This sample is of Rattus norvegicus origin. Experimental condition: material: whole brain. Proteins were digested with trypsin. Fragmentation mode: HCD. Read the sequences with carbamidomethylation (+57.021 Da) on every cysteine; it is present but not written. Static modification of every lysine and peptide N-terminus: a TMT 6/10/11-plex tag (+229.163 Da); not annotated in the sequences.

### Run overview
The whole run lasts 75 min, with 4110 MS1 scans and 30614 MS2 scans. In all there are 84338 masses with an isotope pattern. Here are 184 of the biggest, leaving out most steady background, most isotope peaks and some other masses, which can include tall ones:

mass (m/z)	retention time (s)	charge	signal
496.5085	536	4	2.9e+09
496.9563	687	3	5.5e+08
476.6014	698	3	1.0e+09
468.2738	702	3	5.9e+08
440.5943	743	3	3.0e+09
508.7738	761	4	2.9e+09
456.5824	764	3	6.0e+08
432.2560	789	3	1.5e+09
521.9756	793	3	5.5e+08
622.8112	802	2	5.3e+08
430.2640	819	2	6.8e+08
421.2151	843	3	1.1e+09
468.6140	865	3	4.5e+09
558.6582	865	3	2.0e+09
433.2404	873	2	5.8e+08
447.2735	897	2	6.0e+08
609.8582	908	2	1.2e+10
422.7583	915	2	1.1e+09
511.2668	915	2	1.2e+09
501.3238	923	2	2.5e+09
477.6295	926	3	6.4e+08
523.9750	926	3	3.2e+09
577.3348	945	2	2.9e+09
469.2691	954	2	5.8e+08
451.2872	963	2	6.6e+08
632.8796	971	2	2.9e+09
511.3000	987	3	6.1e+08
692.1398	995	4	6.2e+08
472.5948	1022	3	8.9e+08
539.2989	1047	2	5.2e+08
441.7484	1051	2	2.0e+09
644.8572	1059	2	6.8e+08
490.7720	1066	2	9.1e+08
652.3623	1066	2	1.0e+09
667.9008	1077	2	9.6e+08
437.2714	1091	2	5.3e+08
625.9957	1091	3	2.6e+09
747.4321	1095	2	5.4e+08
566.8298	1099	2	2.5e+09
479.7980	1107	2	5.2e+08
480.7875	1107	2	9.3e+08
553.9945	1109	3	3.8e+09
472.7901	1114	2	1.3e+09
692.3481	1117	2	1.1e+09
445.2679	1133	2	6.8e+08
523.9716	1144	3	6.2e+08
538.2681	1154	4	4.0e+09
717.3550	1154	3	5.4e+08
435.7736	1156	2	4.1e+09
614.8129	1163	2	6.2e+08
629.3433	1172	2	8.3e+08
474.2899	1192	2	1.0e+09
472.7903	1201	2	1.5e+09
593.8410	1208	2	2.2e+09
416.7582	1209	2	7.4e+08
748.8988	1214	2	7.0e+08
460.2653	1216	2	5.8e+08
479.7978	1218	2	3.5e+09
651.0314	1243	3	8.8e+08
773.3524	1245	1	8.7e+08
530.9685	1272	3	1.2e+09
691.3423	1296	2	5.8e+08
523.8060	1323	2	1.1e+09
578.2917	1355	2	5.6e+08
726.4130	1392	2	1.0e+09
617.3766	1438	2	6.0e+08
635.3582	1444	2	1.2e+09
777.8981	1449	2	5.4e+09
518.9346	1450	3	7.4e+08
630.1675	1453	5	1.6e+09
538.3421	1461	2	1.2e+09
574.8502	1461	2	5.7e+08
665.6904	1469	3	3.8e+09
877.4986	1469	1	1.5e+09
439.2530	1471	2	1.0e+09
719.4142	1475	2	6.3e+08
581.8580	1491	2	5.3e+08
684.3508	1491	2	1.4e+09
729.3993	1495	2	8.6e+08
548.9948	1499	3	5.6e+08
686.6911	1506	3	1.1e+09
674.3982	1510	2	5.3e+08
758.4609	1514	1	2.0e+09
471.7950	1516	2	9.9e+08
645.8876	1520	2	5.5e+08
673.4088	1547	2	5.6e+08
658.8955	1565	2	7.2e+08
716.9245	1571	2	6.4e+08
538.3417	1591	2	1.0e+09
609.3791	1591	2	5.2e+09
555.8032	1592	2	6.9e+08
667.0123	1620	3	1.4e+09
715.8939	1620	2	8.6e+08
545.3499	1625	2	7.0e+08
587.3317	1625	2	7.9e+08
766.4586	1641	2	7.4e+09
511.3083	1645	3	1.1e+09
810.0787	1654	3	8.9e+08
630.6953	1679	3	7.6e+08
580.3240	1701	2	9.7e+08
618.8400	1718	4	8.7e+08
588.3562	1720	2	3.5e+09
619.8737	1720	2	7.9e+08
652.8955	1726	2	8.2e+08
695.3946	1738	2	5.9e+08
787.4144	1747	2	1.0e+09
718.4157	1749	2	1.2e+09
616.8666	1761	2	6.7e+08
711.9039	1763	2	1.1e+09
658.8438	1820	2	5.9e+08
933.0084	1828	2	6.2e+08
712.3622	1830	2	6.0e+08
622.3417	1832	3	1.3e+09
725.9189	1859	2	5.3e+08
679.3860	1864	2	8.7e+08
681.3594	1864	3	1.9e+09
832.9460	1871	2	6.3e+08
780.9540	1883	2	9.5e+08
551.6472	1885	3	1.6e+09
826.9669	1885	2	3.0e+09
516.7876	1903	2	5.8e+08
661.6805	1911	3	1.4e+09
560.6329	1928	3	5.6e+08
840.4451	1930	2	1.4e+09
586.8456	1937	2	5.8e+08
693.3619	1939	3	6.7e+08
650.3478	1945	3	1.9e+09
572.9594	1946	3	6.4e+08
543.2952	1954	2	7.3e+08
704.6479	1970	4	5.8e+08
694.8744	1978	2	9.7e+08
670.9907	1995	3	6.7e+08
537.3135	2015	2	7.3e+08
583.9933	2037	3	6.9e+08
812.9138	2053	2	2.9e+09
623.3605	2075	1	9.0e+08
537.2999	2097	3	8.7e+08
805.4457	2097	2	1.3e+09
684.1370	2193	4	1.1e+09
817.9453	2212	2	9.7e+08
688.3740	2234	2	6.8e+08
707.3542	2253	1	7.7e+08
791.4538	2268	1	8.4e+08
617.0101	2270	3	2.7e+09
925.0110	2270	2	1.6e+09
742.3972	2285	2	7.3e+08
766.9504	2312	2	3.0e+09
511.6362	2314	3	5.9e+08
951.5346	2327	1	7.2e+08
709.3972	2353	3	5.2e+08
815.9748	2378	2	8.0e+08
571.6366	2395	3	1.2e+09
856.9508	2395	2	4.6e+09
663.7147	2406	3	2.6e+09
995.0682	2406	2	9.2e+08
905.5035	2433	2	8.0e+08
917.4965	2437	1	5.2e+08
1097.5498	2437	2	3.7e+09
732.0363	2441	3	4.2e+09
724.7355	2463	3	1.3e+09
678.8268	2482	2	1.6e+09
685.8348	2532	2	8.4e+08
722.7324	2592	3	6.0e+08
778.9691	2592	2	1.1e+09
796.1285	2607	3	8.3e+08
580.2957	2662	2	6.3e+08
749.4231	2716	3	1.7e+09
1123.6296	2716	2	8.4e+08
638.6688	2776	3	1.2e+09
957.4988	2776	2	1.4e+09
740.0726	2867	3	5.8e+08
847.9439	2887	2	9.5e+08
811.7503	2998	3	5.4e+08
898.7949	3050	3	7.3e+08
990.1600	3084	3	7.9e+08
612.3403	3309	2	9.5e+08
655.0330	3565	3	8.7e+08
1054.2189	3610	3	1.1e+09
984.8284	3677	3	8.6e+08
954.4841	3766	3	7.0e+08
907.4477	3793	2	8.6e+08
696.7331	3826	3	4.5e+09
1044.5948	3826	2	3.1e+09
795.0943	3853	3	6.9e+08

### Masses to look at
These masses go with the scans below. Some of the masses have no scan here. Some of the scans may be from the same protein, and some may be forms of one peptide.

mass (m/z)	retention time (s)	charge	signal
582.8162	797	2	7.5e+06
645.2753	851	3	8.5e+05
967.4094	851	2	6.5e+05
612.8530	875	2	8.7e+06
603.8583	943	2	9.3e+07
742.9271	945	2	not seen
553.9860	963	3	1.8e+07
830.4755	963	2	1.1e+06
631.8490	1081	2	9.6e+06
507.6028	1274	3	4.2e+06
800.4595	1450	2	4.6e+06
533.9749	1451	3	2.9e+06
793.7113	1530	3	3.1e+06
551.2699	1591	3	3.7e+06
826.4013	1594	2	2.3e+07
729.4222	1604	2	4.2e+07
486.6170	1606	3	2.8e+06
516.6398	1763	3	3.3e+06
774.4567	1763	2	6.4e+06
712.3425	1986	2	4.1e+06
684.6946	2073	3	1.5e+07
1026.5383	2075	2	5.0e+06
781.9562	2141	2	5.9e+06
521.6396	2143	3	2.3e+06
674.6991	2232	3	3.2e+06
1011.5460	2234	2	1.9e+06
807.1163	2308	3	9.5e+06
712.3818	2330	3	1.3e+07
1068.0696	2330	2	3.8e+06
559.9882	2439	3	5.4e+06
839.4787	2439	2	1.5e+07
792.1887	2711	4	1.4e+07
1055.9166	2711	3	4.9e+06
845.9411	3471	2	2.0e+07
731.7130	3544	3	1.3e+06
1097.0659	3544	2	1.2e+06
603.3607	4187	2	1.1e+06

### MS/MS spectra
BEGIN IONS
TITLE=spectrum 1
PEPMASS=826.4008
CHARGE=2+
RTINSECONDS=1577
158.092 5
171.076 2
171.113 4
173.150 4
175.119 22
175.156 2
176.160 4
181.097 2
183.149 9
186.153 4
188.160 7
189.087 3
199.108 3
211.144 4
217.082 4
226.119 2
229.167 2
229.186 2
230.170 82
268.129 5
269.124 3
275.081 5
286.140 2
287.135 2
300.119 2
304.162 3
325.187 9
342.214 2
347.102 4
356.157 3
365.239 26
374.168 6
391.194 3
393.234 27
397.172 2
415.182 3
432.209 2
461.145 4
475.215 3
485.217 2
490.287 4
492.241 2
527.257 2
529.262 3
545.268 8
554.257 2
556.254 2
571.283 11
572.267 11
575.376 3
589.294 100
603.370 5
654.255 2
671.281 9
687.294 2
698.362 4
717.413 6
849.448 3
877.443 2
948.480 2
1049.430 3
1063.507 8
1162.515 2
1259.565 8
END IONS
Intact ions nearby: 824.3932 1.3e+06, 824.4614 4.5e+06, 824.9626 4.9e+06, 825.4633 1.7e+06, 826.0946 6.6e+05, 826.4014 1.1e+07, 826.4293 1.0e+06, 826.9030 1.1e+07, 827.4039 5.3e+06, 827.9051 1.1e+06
Assigned peaks:
175.119	y1 +R
304.162	y2 +E
391.194	y3 +S
492.241	y4 +T
589.294	y5 +P
1049.430	y9
1162.515	y10 +L
1259.565	y11 +P
393.234	b1 +Y
490.287	b2 +P
603.370	b3 +L
717.413	b4 +N
877.443	b5 +C
948.480	b6 +A
1063.507	b7 +D
158.092	y1-NH3
287.135	y2-NH3
374.168	y3-NH3
475.215	y4-NH3
571.283	y5-H2O
572.267	y5-NH3
687.294	y6-NH3
365.239	a1
575.376	a3
849.448	a5
171.076	int TS-H2O
171.113	int PT-CO
181.097	int PT-H2O
183.149	int PL-CO
189.087	int TS
199.108	int PT
211.144	int PL
217.082	int SE
268.129	int PTS-H2O
275.081	int NC
286.140	int PTS
325.187	int PLN
347.102	int CAD
415.182	int PTSE
461.145	int NCAD
485.217	int PLNC
556.254	int PLNCA
671.281	int PLNCAD
230.170	tag ion
Best hit: YPLNCADPTSER (prob. 99%)
From: Tyrosine-protein phosphatase non-receptor type 11 (Ptpn11, P41499)

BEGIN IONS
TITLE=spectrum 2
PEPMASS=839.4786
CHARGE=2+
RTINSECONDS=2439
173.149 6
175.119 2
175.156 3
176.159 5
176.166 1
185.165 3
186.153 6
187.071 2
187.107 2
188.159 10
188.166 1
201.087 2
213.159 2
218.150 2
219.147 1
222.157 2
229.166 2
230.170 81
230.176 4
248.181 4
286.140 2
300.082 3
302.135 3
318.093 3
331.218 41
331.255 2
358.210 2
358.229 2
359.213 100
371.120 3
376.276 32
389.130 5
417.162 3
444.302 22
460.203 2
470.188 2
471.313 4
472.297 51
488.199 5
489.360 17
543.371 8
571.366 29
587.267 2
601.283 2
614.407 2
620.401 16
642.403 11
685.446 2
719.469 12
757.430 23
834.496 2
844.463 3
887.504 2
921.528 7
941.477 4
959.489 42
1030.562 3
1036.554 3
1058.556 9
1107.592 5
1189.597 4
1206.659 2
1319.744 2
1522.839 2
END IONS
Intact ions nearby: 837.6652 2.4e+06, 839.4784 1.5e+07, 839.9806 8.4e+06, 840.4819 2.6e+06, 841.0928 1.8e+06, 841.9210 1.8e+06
Assigned peaks:
376.276	y1 +K
489.360	y2 +L
620.401	y3 +M
719.469	y4 +V
834.496	y5 +D
921.528	y6 +S
1036.554	y7 +D
1107.592	y8 +A
1206.659	y9 +V
1319.744	y10 +I
359.213	b1 +E
472.297	b2 +I
571.366	b3 +V
642.403	b4 +A
757.430	b5 +D
844.463	b6 +S
959.489	b7 +D
1058.556	b8 +V
1189.597	b9 +M
941.477	b7-H2O
331.218	a1
444.302	a2
543.371	a3
614.407	a4
1030.562	a8
185.165	int IV-CO
187.071	int AD
213.159	int IV
286.140	int VAD
300.082	int DSD-H2O
302.135	int SDV
318.093	int DSD
389.130	int ADSD
417.162	int DSDV
230.170	tag ion
Best hit: EIVADSDVMLK (prob. 99%)
From: 5'-nucleotidase (Nt5c3a, A6K120)

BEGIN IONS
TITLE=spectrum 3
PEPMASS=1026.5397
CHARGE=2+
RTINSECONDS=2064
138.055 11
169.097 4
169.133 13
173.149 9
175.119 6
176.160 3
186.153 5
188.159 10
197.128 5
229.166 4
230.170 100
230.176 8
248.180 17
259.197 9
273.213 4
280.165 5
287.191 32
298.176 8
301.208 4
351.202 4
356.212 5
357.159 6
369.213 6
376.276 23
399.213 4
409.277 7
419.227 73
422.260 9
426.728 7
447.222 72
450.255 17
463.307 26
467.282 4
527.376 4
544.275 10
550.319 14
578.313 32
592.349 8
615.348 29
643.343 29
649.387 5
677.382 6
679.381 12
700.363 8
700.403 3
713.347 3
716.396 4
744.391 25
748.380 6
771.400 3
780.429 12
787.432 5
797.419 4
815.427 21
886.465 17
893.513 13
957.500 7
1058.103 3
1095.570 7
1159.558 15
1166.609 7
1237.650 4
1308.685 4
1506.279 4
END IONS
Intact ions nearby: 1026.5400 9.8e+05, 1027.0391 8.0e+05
Assigned peaks:
376.276	y1 +K
463.307	y2 +S
592.349	y3 +E
679.381	y4 +S
780.429	y5 +T
893.513	y6 +L
1095.570	y8 +SD
1166.609	y9 +A
1237.650	y10 +A
1308.685	y11 +A
287.191	b1 +G
447.222	b2 +C
544.275	b3 +P
643.343	b4 +V
744.391	b5 +T
815.427	b6 +A
886.465	b7 +A
957.500	b8 +A
1159.558	b10 +SD
797.419	b6-H2O
259.197	a1
419.227	a2
615.348	a4
716.396	a5
787.432	a6
169.133	int PV-CO
197.128	int PV
280.165	int PVT-H2O
298.176	int PVT
357.159	int CPV
369.213	int PVTA
230.170	tag ion
Best hit: GCPVTAAASDLTSESK (prob. 99%)
From: Holocytochrome c-type synthase (Hccs, D3ZL85)

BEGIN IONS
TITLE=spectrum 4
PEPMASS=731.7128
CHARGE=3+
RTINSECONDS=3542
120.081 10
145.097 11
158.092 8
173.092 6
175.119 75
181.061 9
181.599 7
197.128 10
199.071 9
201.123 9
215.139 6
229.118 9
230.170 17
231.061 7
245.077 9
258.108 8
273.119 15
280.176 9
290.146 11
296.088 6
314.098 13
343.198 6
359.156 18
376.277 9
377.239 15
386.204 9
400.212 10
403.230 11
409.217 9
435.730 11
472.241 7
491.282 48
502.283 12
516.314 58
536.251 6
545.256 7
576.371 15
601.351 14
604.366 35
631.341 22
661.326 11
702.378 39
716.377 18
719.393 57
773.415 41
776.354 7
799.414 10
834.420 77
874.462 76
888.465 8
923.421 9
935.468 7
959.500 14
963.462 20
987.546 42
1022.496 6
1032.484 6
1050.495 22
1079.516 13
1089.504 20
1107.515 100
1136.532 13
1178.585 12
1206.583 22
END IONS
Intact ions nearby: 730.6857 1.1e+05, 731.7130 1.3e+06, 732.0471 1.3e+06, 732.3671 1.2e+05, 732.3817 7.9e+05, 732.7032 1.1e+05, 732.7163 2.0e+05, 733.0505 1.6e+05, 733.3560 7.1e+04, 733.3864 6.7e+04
Assigned peaks:
175.119	y1 +R
290.146	y2 +D
403.230	y3 +L
516.314	y4 +I
631.341	y5 +D
702.378	y6 +A
773.415	y7 +A
874.462	y8 +T
987.546	y9 +I
377.239	b1 +F
491.282	b2 +N
604.366	b3 +I
719.393	b4 +D
834.420	b5 +D
963.462	b6 +E
1050.495	b7 +S
1107.515	b8 +G
1206.583	b9 +V
158.092	y1-NH3
273.119	y2-NH3
386.204	y3-NH3
1032.484	b7-H2O
1089.504	b8-H2O
576.371	a3
935.468	a6
1178.585	a9
145.097	int TA-CO
173.092	int TA
197.128	int IT-H2O
201.123	int ID-CO
215.139	int IT
229.118	int ID
231.061	int DD
245.077	int DE
258.108	int AAD
359.156	int TAAD
120.081	immonium F
230.170	tag ion
Best hit: FNIDDESGVITAADILDR (prob. 99%)
From: Protocadherin Fat 3 (Fat3, Q8R508)
Probably co-isolated: GTGGVDTAAVGGVFDVSNADR (3+), giving b4 502.283, b5 601.351, y6 661.326, b6 716.377, y7 776.354, b8 888.465, y8 923.421, b9 959.500, y9 1022.496, y10 1079.516, y11 1136.532

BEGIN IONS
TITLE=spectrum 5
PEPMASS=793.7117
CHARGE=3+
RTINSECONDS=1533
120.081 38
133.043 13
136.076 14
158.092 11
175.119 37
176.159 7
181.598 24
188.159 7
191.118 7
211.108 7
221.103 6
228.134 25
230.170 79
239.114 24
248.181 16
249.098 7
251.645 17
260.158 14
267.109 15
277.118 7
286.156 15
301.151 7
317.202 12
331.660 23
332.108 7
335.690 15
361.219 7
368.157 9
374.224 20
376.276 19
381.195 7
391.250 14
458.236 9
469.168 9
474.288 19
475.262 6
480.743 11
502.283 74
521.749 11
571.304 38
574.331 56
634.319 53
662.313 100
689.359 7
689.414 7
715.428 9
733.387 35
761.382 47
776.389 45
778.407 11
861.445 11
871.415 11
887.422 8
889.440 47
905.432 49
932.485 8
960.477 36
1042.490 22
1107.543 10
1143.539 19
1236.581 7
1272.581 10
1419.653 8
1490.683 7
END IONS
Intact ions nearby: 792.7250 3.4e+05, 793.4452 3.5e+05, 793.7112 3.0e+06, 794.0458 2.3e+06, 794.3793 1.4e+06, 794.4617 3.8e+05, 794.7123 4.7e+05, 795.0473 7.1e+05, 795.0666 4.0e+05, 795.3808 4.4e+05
Assigned peaks:
175.119	y1 +R
361.219	y3 +SV
475.262	y4 +N
574.331	y5 +V
689.359	y6 +D
776.389	y7 +S
905.432	y8 +E
1042.490	y9 +H
521.749	y9++
1143.539	y10 +T
1272.581	y11 +E
1419.653	y12 +F
1490.683	y13 +A
317.202	b1 +S
374.224	b2 +G
502.283	b3 +Q
662.313	b4 +C
761.382	b5 +V
889.440	b6 +Q
960.477	b7 +A
1107.543	b8 +F
1236.581	b9 +E
158.092	y1-NH3
458.236	y4-NH3
887.422	y8-H2O
474.288	a3
634.319	a4
733.387	a5
861.445	a6
932.485	a7
221.103	int TH-H2O
228.134	int VQ
239.114	int TH
249.098	int HE-H2O
267.109	int HE
277.118	int FE
301.151	int VNS
332.108	int ESD
368.157	int ETH
469.168	int HESD
120.081	immonium F
133.043	immonium C(cam)
230.170	tag ion
Best hit: SGQCVQAFETHESDVNSVR (prob. 99%)
From: Guanine nucleotide-binding protein subunit beta-5 (Gnb5, P62882)

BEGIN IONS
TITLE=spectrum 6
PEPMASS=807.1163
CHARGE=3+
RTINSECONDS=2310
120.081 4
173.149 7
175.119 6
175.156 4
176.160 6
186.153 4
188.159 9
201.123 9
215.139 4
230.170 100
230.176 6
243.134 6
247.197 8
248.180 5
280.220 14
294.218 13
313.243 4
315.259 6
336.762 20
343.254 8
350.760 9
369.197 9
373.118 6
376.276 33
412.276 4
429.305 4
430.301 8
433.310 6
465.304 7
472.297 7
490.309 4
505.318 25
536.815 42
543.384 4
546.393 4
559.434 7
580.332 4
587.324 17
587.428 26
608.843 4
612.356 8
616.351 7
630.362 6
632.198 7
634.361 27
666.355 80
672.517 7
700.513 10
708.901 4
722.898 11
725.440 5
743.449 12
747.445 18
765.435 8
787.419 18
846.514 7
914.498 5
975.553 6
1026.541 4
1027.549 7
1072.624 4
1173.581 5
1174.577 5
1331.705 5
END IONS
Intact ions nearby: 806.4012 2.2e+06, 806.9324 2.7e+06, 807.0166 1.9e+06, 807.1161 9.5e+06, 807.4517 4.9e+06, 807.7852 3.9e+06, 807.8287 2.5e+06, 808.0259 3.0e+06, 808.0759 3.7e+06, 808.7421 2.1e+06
Assigned peaks:
376.276	y1 +K
505.318	y2 +E
634.361	y3 +E
747.445	y4 +I
846.514	y5 +V
975.553	y6 +E
587.428	b1 +K
294.218	b1++
700.513	b2 +L
350.760	b2++
1072.624	b5 +PCD
536.815	b5++
580.332	b6++ +S
608.843	b7++ +G
1331.705	b8 +D
666.355	b8++
722.898	b9++ +L
787.419	b10++ +E
616.351	y3-H2O
559.434	a1
672.517	a2
215.139	int LE-CO
243.134	int LE
373.118	int PCD
632.198	int PCDSGD
230.170	tag ion
Best hit: KLPCDSGDLEVIEEK (prob. 99%)
From: Ribosome quality control complex subunit NEMF (Nemf, A0A8I6A9M7)

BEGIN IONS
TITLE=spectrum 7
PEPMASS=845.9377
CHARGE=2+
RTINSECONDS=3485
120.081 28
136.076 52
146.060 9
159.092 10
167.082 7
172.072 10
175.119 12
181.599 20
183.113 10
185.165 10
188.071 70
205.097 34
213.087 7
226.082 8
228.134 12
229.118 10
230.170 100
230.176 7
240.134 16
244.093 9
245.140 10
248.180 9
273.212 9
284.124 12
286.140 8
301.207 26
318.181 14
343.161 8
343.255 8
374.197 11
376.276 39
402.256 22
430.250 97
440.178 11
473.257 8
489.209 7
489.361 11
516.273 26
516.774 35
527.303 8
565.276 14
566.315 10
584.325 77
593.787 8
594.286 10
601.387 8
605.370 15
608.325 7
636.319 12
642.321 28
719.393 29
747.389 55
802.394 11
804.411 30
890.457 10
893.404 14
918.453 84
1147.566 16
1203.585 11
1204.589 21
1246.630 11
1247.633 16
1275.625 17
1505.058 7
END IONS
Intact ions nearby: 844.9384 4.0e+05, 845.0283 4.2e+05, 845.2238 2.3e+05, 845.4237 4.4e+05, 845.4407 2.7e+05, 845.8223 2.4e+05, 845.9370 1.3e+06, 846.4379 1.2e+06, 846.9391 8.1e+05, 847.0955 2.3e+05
Assigned peaks:
205.097	y1 +W
318.181	y2 +L
301.207	b1 +A
430.250	b2 +E
527.303	b3 +P
584.325	b4 +G
747.389	b5 +Y
804.411	b6 +G
918.453	b7 +N
1203.585	b10 +LDG
642.321	y6-H2O
566.315	b4-H2O
273.212	a1
402.256	a2
719.393	a5
890.457	a7
172.072	int GN
228.134	int NL
229.118	int LD
244.093	int DGA
284.124	int EPG
286.140	int LDG
343.161	int NLD
489.209	int PGYGN
136.076	immonium Y
159.092	immonium W
230.170	tag ion
Best hit: AEPGYGNLDGAVLW (prob. 99%)
From: Oxysterol-binding protein (Osbpl7, A0ABK0L2K0)

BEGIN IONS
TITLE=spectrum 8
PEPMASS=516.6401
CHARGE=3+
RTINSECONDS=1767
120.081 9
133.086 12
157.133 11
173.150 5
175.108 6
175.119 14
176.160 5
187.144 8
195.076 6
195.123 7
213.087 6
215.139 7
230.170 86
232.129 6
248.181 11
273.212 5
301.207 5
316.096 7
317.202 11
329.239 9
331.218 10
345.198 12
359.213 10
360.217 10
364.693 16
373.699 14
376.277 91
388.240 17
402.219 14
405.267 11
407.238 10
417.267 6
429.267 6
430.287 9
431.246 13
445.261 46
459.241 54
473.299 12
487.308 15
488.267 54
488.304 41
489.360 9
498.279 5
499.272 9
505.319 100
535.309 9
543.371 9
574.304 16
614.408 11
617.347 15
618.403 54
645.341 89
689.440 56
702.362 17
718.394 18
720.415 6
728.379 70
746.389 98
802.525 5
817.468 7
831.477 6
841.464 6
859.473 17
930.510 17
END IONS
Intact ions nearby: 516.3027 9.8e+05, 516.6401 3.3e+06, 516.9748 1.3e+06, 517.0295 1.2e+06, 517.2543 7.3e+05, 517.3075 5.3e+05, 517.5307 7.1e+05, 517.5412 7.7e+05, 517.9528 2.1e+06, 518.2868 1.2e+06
Assigned peaks:
376.277	y1 +K
505.319	y2 +E
618.403	y3 +L
689.440	y4 +A
802.525	y5 +I
317.202	b1 +S
445.261	b2 +Q
645.341	b4 +AE
746.389	b5 +T
859.473	b6 +I
930.510	b7 +A
487.308	y2-H2O
499.272	b3-NH3
728.379	b5-H2O
841.464	b6-H2O
417.267	a2
488.304	a3
617.347	a4
718.394	a5
831.477	a6
187.144	int TI-CO
215.139	int TI
230.170	tag ion
Best hit: SQAETIALEK (prob. 98%)
From: Homeobox protein cut-like 1 (Cux1, P53565)

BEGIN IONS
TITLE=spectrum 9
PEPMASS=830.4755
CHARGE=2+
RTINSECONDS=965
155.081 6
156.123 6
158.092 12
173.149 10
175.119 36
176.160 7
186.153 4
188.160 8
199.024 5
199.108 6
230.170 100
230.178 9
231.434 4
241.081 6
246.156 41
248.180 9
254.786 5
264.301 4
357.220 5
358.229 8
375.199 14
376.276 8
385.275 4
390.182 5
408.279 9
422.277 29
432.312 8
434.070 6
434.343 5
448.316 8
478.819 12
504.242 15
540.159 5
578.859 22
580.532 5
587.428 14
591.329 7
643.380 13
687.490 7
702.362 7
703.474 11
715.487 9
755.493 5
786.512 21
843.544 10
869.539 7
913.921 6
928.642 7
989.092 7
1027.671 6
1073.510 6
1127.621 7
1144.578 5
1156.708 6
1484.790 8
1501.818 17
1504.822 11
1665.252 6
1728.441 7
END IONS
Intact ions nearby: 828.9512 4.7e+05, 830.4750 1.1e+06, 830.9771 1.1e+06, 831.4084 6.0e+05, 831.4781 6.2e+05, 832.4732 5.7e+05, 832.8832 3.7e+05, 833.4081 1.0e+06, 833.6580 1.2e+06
Assigned peaks:
175.119	y1 +R
246.156	y2 +A
375.199	y3 +E
504.242	y4 +E
587.428	b1 +K
715.487	b2 +Q
843.544	b3 +Q
1027.671	b5 +LA
1156.708	b6 +E
578.859	b6++
643.380	b7++ +E
158.092	y1-NH3
687.490	a2
230.170	tag ion
Best hit: KQQLAEEEAR (prob. 99%)
From: Inverted formin 2 (Inf2, A0ABK0LVR6)

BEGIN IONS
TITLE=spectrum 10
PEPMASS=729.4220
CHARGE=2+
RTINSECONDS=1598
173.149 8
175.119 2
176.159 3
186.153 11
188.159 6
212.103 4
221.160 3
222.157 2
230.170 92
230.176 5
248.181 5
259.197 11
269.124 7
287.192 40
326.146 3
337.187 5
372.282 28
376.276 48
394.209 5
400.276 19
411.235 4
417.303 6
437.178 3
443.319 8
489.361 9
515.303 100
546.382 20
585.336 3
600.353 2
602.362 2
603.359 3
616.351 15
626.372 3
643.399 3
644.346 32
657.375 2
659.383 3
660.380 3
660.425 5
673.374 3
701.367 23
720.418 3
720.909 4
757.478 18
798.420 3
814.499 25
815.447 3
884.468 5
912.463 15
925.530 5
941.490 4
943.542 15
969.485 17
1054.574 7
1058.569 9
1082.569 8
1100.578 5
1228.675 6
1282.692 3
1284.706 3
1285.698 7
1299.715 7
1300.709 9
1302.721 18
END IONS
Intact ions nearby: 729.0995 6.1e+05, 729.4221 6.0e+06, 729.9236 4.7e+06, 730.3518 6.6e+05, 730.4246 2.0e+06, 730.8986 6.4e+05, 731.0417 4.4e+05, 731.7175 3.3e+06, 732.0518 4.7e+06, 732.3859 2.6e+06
Assigned peaks:
376.276	y1 +K
489.361	y2 +L
546.382	y3 +G
660.425	y4 +N
757.478	y5 +P
814.499	y6 +G
943.542	y7 +E
1058.569	y8 +D
287.192	b1 +G
400.276	b2 +I
515.303	b3 +D
644.346	b4 +E
701.367	b5 +G
798.420	b6 +P
912.463	b7 +N
969.485	b8 +G
1082.569	b9 +L
643.399	y4-NH3
925.530	y7-H2O
259.197	a1
372.282	a2
616.351	a4
673.374	a5
884.468	a7
941.490	a8
1054.574	a9
720.418	prec-H2O++
720.909	prec-NH3++
212.103	int PN
269.124	int GPN
326.146	int GPNG
230.170	tag ion
Best hit: GIDEGPNGLK (prob. 99%)
From: Glycerol-3-phosphate dehydrogenase [NAD(+)], cytoplasmic (Gpd1, O35077)

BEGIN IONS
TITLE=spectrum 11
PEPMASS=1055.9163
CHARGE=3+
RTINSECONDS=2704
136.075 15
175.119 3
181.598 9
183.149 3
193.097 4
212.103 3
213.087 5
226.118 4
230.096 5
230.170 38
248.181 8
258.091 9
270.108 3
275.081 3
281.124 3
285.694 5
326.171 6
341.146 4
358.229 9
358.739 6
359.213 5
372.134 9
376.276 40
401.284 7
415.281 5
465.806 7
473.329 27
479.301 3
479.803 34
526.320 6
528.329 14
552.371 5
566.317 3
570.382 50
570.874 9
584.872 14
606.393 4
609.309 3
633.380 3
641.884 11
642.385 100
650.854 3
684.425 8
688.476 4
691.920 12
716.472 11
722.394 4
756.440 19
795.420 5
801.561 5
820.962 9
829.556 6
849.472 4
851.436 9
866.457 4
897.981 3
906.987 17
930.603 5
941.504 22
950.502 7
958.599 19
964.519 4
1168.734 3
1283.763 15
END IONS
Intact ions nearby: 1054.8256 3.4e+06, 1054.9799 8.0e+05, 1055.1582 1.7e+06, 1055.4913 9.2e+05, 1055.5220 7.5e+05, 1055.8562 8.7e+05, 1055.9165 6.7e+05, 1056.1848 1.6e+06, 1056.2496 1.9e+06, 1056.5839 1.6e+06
Assigned peaks:
376.276	y1 +K
473.329	y2 +P
570.382	y3 +P
285.694	y3++
684.425	y4 +N
941.504	y6 +PC
359.213	b1 +E
716.472	b2 +K
358.739	b2++
829.556	b3 +I
415.281	b3++
958.599	b4 +E
479.803	b4++
528.329	b5++ +P
1168.734	b6 +I
584.872	b6++
1283.763	b7 +D
642.385	b7++
691.920	b8++ +V
756.440	b9++ +E
820.962	b10++ +E
849.472	b11++ +G
906.987	b12++ +D
950.502	b13++ +S
552.371	y3-H2O
633.380	b7-H2O++
897.981	b12-H2O++
688.476	a2
801.561	a3
930.603	a4
212.103	int NP
230.096	int PC-CO
258.091	int PC
275.081	int CN
326.171	int PID
372.134	int PCN
230.170	tag ion
Best hit: EKIEPIDVEEGDSIVLPCNPPK (prob. 99%)
From: Neural cell adhesion molecule L1-like protein (Chl1, M0RC17)

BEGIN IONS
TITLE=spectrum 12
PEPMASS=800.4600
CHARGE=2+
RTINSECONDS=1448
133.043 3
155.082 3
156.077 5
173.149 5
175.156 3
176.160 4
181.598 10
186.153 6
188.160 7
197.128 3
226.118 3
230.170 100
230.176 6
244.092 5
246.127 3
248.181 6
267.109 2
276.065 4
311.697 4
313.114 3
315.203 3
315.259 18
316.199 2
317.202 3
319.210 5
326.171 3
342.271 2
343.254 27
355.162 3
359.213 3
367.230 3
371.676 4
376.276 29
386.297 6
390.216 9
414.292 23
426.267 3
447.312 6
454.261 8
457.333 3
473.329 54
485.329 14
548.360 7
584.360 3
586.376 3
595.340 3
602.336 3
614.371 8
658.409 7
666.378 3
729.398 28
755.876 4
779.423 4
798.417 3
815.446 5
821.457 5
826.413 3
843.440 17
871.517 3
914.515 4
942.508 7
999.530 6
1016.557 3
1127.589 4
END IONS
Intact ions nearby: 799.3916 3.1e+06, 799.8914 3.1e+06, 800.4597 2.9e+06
Assigned peaks:
376.276	y1 +K
473.329	y2 +P
658.409	y4 +GQ
871.517	y6 +NV
343.254	b1 +L
414.292	b2 +A
485.329	b3 +A
614.371	b4 +E
729.398	b5 +D
843.440	b6 +N
942.508	b7 +V
999.530	b8 +G
1127.589	b9 +Q
584.360	y3-NH3
826.413	b6-NH3
315.259	a1
386.297	a2
457.333	a3
586.376	a4
815.446	a6
914.515	a7
226.118	int QP
230.170	tag ion
Best hit: LAAEDNVGQPK (prob. 99%)
From: Rab proteins geranylgeranyltransferase component A (Chml, A0A8I6AAJ7)

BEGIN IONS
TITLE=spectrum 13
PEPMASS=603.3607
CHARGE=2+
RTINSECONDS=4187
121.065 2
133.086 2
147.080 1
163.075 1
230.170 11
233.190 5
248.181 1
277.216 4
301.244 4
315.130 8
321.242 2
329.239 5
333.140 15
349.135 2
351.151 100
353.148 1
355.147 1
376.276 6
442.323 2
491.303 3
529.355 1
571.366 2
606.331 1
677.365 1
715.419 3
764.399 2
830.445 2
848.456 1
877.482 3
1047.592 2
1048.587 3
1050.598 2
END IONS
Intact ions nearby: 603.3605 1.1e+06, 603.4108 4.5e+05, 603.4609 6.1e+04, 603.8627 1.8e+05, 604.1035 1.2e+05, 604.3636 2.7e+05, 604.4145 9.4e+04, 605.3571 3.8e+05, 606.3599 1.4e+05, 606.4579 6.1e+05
Assigned peaks:
376.276	y1 +K
491.303	y2 +D
606.331	y3 +D
677.365	y4 +A
764.399	y5 +S
877.482	y6 +L
329.239	b1 +V
442.323	b2 +L
529.355	b3 +S
715.419	b5 +AD
830.445	b6 +D
301.244	a1
230.170	tag ion
Best hit: VLSADDK (prob. 99%)
From: Hemoglobin subunit alpha-1/2 (Hba1, P01946) (or a close relative)

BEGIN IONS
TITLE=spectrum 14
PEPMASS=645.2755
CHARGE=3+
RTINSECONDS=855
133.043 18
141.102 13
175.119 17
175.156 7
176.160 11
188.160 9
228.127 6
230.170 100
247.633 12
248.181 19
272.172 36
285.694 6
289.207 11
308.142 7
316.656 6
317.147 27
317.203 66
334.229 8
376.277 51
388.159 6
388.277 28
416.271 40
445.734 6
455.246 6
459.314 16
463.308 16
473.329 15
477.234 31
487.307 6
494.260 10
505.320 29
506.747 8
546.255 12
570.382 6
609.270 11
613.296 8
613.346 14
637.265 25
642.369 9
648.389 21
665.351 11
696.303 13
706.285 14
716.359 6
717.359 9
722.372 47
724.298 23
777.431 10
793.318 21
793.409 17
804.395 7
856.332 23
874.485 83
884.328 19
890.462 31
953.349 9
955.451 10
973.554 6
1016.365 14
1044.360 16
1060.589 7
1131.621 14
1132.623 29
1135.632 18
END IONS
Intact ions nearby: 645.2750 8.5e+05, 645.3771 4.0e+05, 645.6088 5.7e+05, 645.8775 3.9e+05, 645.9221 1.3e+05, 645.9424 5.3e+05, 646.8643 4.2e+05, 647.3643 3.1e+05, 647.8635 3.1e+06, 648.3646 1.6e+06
Assigned peaks:
376.277	y1 +K
505.320	y2 +E
665.351	y3 +C
722.372	y4 +G
793.409	y5 +A
890.462	y6 +P
445.734	y6++
317.203	b1 +S
477.234	b2 +C
637.265	b3 +C
724.298	b4 +S
884.328	b5 +C
1044.360	b6 +C
487.307	y2-H2O
706.285	b4-H2O
289.207	a1
609.270	a3
696.303	a4
856.332	a5
1016.365	a6
133.043	immonium C(cam)
230.170	tag ion
Best hit: SCCSCCPAGCEK (prob. 99%)
From: Metallothionein-3 (Mt3, P37361)

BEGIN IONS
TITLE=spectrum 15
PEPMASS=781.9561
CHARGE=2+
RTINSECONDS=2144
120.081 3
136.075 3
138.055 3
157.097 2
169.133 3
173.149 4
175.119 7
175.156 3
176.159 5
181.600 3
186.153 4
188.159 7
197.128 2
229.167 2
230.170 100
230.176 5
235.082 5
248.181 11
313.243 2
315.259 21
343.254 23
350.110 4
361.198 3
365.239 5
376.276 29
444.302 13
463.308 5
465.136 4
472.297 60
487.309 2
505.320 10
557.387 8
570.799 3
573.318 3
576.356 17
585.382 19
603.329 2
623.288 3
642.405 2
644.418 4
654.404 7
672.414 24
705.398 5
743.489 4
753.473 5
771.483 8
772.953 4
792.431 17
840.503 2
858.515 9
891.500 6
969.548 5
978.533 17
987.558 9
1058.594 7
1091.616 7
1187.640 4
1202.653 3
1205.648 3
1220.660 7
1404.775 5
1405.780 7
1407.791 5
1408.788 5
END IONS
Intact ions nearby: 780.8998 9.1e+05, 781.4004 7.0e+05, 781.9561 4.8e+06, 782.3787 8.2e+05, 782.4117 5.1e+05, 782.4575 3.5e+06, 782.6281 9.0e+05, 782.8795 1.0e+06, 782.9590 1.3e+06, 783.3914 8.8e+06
Assigned peaks:
376.276	y1 +K
505.320	y2 +E
576.356	y3 +A
705.398	y4 +E
792.431	y5 +S
891.500	y6 +V
978.533	y7 +S
1091.616	y8 +I
1220.660	y9 +E
343.254	b1 +I
472.297	b2 +E
585.382	b3 +I
672.414	b4 +S
771.483	b5 +V
858.515	b6 +S
987.558	b7 +E
1058.594	b8 +A
1187.640	b9 +E
487.309	y2-H2O
1202.653	y9-H2O
654.404	b4-H2O
753.473	b5-H2O
840.503	b6-H2O
969.548	b7-H2O
315.259	a1
444.302	a2
557.387	a3
644.418	a4
743.489	a5
772.953	prec-H2O++
230.170	tag ion
Best hit: IEISVSEAEK (prob. 99%)
From: Sorting nexin-4 (Snx4, A0A8I6AAD8)

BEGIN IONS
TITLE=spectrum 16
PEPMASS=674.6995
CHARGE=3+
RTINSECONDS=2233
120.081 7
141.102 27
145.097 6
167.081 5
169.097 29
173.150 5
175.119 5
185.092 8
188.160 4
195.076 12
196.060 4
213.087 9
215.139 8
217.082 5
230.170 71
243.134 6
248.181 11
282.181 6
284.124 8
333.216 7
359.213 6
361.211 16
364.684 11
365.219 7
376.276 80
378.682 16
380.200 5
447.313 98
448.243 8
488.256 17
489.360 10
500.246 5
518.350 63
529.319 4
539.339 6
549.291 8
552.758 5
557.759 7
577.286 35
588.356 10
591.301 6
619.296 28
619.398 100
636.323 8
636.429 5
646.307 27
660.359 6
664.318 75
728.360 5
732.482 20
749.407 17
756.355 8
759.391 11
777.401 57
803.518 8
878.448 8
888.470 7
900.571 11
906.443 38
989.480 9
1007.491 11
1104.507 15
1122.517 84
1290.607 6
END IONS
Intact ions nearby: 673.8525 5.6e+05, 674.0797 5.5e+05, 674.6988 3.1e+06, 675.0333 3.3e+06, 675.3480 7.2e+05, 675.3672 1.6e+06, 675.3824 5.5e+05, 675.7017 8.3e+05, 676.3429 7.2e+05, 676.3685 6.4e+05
Assigned peaks:
376.276	y1 +K
447.313	y2 +A
518.350	y3 +A
619.398	y4 +T
732.482	y5 +I
803.518	y6 +A
900.571	y7 +P
361.211	b1 +M
448.243	b2 +S
577.286	b3 +E
664.318	b4 +S
777.401	b5 +L
906.443	b6 +E
1007.491	b7 +T
1122.517	b8 +D
1290.607	b10 +PA
646.307	b4-H2O
759.391	b5-H2O
989.480	b7-H2O
1104.507	b8-H2O
333.216	a1
549.291	a3
636.323	a4
749.407	a5
878.448	a6
141.102	int PA-CO
169.097	int PA
185.092	int DP-CO
213.087	int DP
215.139	int IT
217.082	int SE
243.134	int LE
282.181	int PAI
284.124	int DPA
230.170	tag ion
Best hit: MSESLETDPAITAAK (prob. 99%)
From: Ras-related protein Rab-3C (Rab3c, P62824)

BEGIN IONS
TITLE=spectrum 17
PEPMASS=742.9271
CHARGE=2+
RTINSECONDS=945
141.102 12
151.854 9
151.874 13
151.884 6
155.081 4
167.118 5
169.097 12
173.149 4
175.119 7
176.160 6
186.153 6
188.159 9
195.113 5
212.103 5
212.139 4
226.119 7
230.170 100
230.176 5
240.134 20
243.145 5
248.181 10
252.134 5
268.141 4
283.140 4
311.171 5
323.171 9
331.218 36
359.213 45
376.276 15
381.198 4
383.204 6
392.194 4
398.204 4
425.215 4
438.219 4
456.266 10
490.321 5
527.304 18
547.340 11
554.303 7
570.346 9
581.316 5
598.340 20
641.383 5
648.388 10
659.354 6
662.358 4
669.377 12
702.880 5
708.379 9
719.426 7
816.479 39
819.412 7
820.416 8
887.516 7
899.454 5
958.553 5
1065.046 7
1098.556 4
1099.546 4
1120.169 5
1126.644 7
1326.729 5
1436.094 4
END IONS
Assigned peaks:
376.276	y1 +K
490.321	y2 +N
547.340	y3 +G
648.388	y4 +T
719.426	y5 +A
816.479	y6 +P
887.516	y7 +A
958.553	y8 +A
1126.644	y10 +PA
359.213	b1 +E
456.266	b2 +P
527.304	b3 +A
598.340	b4 +A
669.377	b5 +A
331.218	a1
570.346	a4
641.383	a5
240.134	int PAA
311.171	int PAAA
230.170	tag ion
Best hit: EPAAAPATGNK (prob. 99%)
From: 2-oxoglutarate dehydrogenase-like, mitochondrial (Ogdhl, D3ZQD3)

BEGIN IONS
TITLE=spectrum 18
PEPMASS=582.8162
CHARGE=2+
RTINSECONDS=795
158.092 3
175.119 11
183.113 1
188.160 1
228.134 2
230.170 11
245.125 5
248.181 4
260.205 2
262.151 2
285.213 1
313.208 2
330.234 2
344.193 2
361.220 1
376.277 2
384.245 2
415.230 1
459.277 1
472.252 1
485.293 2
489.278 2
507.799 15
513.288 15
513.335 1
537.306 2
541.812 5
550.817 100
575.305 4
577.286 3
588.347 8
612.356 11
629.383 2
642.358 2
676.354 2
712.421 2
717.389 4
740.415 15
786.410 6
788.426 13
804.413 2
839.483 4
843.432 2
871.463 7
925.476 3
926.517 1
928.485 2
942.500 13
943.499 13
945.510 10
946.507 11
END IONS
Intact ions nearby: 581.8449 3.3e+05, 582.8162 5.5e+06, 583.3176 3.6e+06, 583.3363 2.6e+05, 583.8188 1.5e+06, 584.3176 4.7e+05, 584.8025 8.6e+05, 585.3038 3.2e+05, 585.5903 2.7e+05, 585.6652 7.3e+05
Assigned peaks:
175.119	y1 +R
262.151	y2 +S
361.220	y3 +V
489.278	y4 +Q
588.347	y5 +V
717.389	y6 +E
788.426	y7 +A
577.286	b3 +M[Oxidation]AE
676.354	b4 +V
804.413	b5 +Q
158.092	y1-NH3
245.125	y2-NH3
344.193	y3-NH3
472.252	y4-NH3
384.245	b2-CH4SO
513.288	b3-CH4SO
612.356	b4-CH4SO
740.415	b5-CH4SO
839.483	b6-CH4SO
926.517	b7-CH4SO
550.817	prec-CH4SO++
230.170	tag ion
Best hit: M[Oxidation]AEVQVSR (prob. 99%)
From: Teneurin transmembrane protein 3 (Tenm3, A0ABK0M886)

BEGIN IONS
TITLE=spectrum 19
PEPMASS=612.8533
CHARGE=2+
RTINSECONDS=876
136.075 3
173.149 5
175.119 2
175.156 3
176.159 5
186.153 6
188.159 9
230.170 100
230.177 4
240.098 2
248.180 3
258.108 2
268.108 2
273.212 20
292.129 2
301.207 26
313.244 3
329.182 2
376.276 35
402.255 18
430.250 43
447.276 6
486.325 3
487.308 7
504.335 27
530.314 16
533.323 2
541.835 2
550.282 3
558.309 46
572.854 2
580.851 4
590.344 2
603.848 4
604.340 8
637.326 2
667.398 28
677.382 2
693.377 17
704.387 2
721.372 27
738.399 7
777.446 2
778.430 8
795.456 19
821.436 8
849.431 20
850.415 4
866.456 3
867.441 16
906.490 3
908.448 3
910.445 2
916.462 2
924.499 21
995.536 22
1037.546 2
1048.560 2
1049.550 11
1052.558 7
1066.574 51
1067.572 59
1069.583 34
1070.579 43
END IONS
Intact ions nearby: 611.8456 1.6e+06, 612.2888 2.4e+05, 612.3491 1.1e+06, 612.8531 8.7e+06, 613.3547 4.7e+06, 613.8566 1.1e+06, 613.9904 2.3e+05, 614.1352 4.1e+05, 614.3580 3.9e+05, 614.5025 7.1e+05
Assigned peaks: -
Best hit: unknown

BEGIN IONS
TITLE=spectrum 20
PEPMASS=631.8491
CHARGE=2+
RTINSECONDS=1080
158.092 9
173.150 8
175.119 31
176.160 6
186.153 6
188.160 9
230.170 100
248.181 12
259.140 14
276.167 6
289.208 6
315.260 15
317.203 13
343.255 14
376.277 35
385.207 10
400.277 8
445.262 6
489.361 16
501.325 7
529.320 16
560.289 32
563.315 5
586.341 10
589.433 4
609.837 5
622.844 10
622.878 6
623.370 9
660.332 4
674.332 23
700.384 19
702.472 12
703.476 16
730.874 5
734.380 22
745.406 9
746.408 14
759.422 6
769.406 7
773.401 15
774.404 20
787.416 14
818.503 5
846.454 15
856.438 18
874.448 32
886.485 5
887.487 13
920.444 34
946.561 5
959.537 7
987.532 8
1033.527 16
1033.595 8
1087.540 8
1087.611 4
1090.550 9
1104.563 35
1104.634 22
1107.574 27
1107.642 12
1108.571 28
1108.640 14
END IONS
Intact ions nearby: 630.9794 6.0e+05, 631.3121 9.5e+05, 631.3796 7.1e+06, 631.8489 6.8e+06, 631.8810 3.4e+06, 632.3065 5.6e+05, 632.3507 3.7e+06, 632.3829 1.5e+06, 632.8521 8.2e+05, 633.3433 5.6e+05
Assigned peaks:
175.119	y1 +R
276.167	y2 +T
563.315	y5 +SSI
734.380	y7 +GN
920.444	y9 +GE
343.255	b1 +L
400.277	b2 +G
529.320	b3 +E
586.341	b4 +G
700.384	b5 +N
787.416	b6 +S
874.448	b7 +S
987.532	b8 +I
158.092	y1-NH3
259.140	y2-NH3
660.332	y6-NH3
769.406	b6-H2O
856.438	b7-H2O
315.260	a1
501.325	a3
759.422	a6
846.454	a7
959.537	a8
622.844	prec-H2O++
230.170	tag ion
Best hit: LGEGNSSITR (prob. 99%)
From: Sorting nexin (Snx32, F1LU14)
Probably co-isolated: SQDNVIK (2+), giving y1 376.277, b2 445.262, y2 489.361, b3 560.289, b4 674.332, y4 702.472, b5 773.401, b6 886.485

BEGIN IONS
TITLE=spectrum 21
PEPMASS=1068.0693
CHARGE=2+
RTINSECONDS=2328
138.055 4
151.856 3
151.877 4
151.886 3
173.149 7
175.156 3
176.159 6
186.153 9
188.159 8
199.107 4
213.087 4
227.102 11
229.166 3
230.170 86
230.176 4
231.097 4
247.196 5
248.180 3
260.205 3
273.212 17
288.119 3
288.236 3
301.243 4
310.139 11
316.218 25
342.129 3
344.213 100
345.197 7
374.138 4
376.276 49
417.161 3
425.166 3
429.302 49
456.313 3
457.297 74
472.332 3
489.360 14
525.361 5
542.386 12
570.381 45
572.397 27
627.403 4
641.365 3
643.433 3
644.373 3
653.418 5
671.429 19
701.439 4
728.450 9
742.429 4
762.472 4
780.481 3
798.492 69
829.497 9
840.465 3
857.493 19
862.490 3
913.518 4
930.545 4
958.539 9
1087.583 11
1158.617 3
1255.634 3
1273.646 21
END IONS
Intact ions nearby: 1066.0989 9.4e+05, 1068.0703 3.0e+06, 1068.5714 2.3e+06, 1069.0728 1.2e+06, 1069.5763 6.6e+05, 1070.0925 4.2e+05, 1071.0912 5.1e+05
Assigned peaks:
376.276	y1 +K
489.360	y2 +I
862.490	y5 +PEM[Oxidation]
344.213	b1 +N
457.297	b2 +L
570.381	b3 +L
671.429	b4 +T
728.450	b5 +G
857.493	b6 +E
958.539	b7 +T
1087.583	b8 +E
1158.617	b9 +A
1273.646	b10 +D
472.332	y2-NH3
572.397	y3-CH4SO
701.439	y4-CH4SO
798.492	y5-CH4SO
913.518	y6-CH4SO
653.418	b4-H2O
840.465	b6-NH3
1255.634	b10-H2O
316.218	a1
429.302	a2
542.386	a3
643.433	a4
829.497	a6
930.545	a7
199.107	int PE-CO
213.087	int DP
227.102	int PE
231.097	int ET
288.119	int TGE
342.129	int DPE
374.138	int PEM[Oxidation]
417.161	int GETE
230.170	tag ion
Best hit: NLLTGETEADPEM[Oxidation]IK (prob. 99%)
From: CLPTM1 regulator of GABA type A receptor forward trafficking (Clptm1, A0ABK0M049)

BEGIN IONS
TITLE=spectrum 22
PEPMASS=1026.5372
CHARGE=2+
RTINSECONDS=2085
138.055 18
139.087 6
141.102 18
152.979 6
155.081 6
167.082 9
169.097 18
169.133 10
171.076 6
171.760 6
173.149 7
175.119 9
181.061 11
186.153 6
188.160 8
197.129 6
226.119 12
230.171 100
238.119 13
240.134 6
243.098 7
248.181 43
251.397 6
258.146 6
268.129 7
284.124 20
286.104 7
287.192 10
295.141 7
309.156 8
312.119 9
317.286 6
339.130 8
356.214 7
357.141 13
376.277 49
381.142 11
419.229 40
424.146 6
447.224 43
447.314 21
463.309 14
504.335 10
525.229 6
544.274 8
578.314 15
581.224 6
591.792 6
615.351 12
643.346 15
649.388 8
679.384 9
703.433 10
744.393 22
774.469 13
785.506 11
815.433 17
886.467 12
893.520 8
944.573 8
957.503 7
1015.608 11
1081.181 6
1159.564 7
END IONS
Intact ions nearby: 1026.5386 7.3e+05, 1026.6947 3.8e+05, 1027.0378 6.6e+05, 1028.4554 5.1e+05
The same precursor as scan 3 and at about the same time. Shared peaks include that scan's b6, b7, b8, b10, y1, y2, y4 and y6.
Assigned peaks:
376.277	y1 +K
463.309	y2 +S
679.384	y4 +SE
893.520	y6 +LT
287.192	b1 +G
447.224	b2 +C
544.274	b3 +P
643.346	b4 +V
744.393	b5 +T
815.433	b6 +A
886.467	b7 +A
957.503	b8 +A
1159.564	b10 +SD
419.229	a2
615.351	a4
230.171	tag ion
Best hit: GCPVTAAASDLTSESK (prob. 99%)
From: Holocytochrome c-type synthase (Hccs, D3ZL85)

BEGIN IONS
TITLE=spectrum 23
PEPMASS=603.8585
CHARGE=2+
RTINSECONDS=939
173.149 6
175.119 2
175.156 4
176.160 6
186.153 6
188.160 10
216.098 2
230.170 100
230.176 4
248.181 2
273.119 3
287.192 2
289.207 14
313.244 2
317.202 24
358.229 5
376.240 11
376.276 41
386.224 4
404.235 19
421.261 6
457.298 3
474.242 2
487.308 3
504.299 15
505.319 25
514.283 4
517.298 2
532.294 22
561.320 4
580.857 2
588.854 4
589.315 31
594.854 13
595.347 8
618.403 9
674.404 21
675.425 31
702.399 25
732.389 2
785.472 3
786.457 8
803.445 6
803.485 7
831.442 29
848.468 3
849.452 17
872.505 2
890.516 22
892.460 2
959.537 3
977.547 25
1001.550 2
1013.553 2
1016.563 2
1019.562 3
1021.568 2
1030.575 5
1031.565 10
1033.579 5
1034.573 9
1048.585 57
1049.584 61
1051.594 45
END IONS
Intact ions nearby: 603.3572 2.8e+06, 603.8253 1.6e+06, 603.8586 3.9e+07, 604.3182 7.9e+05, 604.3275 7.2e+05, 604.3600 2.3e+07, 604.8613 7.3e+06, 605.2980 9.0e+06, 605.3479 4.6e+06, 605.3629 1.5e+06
Assigned peaks:
376.276	y1 +K
505.319	y2 +E
618.403	y3 +L
675.425	y4 +G
803.485	y5 +Q
890.516	y6 +S
317.202	b1 +S
404.235	b2 +S
532.294	b3 +Q
589.315	b4 +G
702.399	b5 +L
831.442	b6 +E
487.308	y2-H2O
785.472	y5-H2O
786.457	y5-NH3
872.505	y6-H2O
386.224	b2-H2O
514.283	b3-H2O
289.207	a1
376.240	a2
504.299	a3
561.320	a4
674.404	a5
803.445	a6
594.854	prec-H2O++
595.347	prec-NH3++
216.098	int SQ
273.119	int SQG
230.170	tag ion
Best hit: SSQGLEK (prob. 99%)
From: 2-oxoglutarate dehydrogenase-like, mitochondrial (Ogdhl, D3ZQD3)

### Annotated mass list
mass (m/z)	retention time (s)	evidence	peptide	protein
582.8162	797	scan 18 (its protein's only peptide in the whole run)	M[Oxidation]AEVQVSR	Tenm3 (rests on one peptide)
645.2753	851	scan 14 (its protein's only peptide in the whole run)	SCCSCCPAGCEK	Mt3 (rests on one peptide)
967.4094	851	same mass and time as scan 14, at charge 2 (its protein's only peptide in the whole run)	SCCSCCPAGCEK	Mt3 (rests on one peptide)
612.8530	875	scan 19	unknown	-
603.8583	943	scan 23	SSQGLEK	Ogdhl
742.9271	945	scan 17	EPAAAPATGNK	Ogdhl
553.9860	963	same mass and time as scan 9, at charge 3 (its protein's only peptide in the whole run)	KQQLAEEEAR	Inf2 (rests on one peptide)
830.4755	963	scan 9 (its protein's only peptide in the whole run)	KQQLAEEEAR	Inf2 (rests on one peptide)
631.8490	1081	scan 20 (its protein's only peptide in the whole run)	LGEGNSSITR	Snx32 (rests on one peptide)
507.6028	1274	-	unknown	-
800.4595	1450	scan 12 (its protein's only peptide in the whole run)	LAAEDNVGQPK	Chml (rests on one peptide)
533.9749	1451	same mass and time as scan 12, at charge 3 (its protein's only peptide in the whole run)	LAAEDNVGQPK	Chml (rests on one peptide)
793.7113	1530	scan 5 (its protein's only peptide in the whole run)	SGQCVQAFETHESDVNSVR	Gnb5 (rests on one peptide)
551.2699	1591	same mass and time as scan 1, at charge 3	YPLNCADPTSER	Ptpn11
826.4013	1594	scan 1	YPLNCADPTSER	Ptpn11
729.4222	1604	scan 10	GIDEGPNGLK	Gpd1
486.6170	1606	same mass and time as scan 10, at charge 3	GIDEGPNGLK	Gpd1
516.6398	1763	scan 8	SQAETIALEK	Cux1
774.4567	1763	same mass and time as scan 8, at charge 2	SQAETIALEK	Cux1
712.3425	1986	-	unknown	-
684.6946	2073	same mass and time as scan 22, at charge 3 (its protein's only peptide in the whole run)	GCPVTAAASDLTSESK	Hccs (rests on one peptide)
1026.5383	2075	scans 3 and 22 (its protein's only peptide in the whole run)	GCPVTAAASDLTSESK	Hccs (rests on one peptide)
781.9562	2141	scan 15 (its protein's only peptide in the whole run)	IEISVSEAEK	Snx4 (rests on one peptide)
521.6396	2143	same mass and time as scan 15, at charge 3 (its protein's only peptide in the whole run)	IEISVSEAEK	Snx4 (rests on one peptide)
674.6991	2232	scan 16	MSESLETDPAITAAK	Rab3c
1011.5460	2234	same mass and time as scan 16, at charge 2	MSESLETDPAITAAK	Rab3c
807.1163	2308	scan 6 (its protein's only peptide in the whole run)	KLPCDSGDLEVIEEK	Nemf (rests on one peptide)
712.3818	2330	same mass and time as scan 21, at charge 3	NLLTGETEADPEM[Oxidation]IK	Clptm1
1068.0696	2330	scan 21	NLLTGETEADPEM[Oxidation]IK	Clptm1
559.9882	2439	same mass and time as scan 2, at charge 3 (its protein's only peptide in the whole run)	EIVADSDVMLK	Nt5c3a (rests on one peptide)
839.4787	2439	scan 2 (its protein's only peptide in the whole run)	EIVADSDVMLK	Nt5c3a (rests on one peptide)
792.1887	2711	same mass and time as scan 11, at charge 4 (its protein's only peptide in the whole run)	EKIEPIDVEEGDSIVLPCNPPK	Chl1 (rests on one peptide)
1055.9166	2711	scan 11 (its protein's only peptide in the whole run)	EKIEPIDVEEGDSIVLPCNPPK	Chl1 (rests on one peptide)
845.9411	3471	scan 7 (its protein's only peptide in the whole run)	AEPGYGNLDGAVLW	Osbpl7 (rests on one peptide)
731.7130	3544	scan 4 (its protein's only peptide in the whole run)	FNIDDESGVITAADILDR	Fat3 (rests on one peptide)
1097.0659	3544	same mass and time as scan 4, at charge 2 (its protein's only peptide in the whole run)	FNIDDESGVITAADILDR	Fat3 (rests on one peptide)
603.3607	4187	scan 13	VLSADDK	Hba1 (or a close relative)

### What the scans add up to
- Scans 17 and 23: 2 peptides of 2-oxoglutarate dehydrogenase-like, mitochondrial (Ogdhl, D3ZQD3). These scans cover residues 903-909 and 975-985 of its 1010 residues.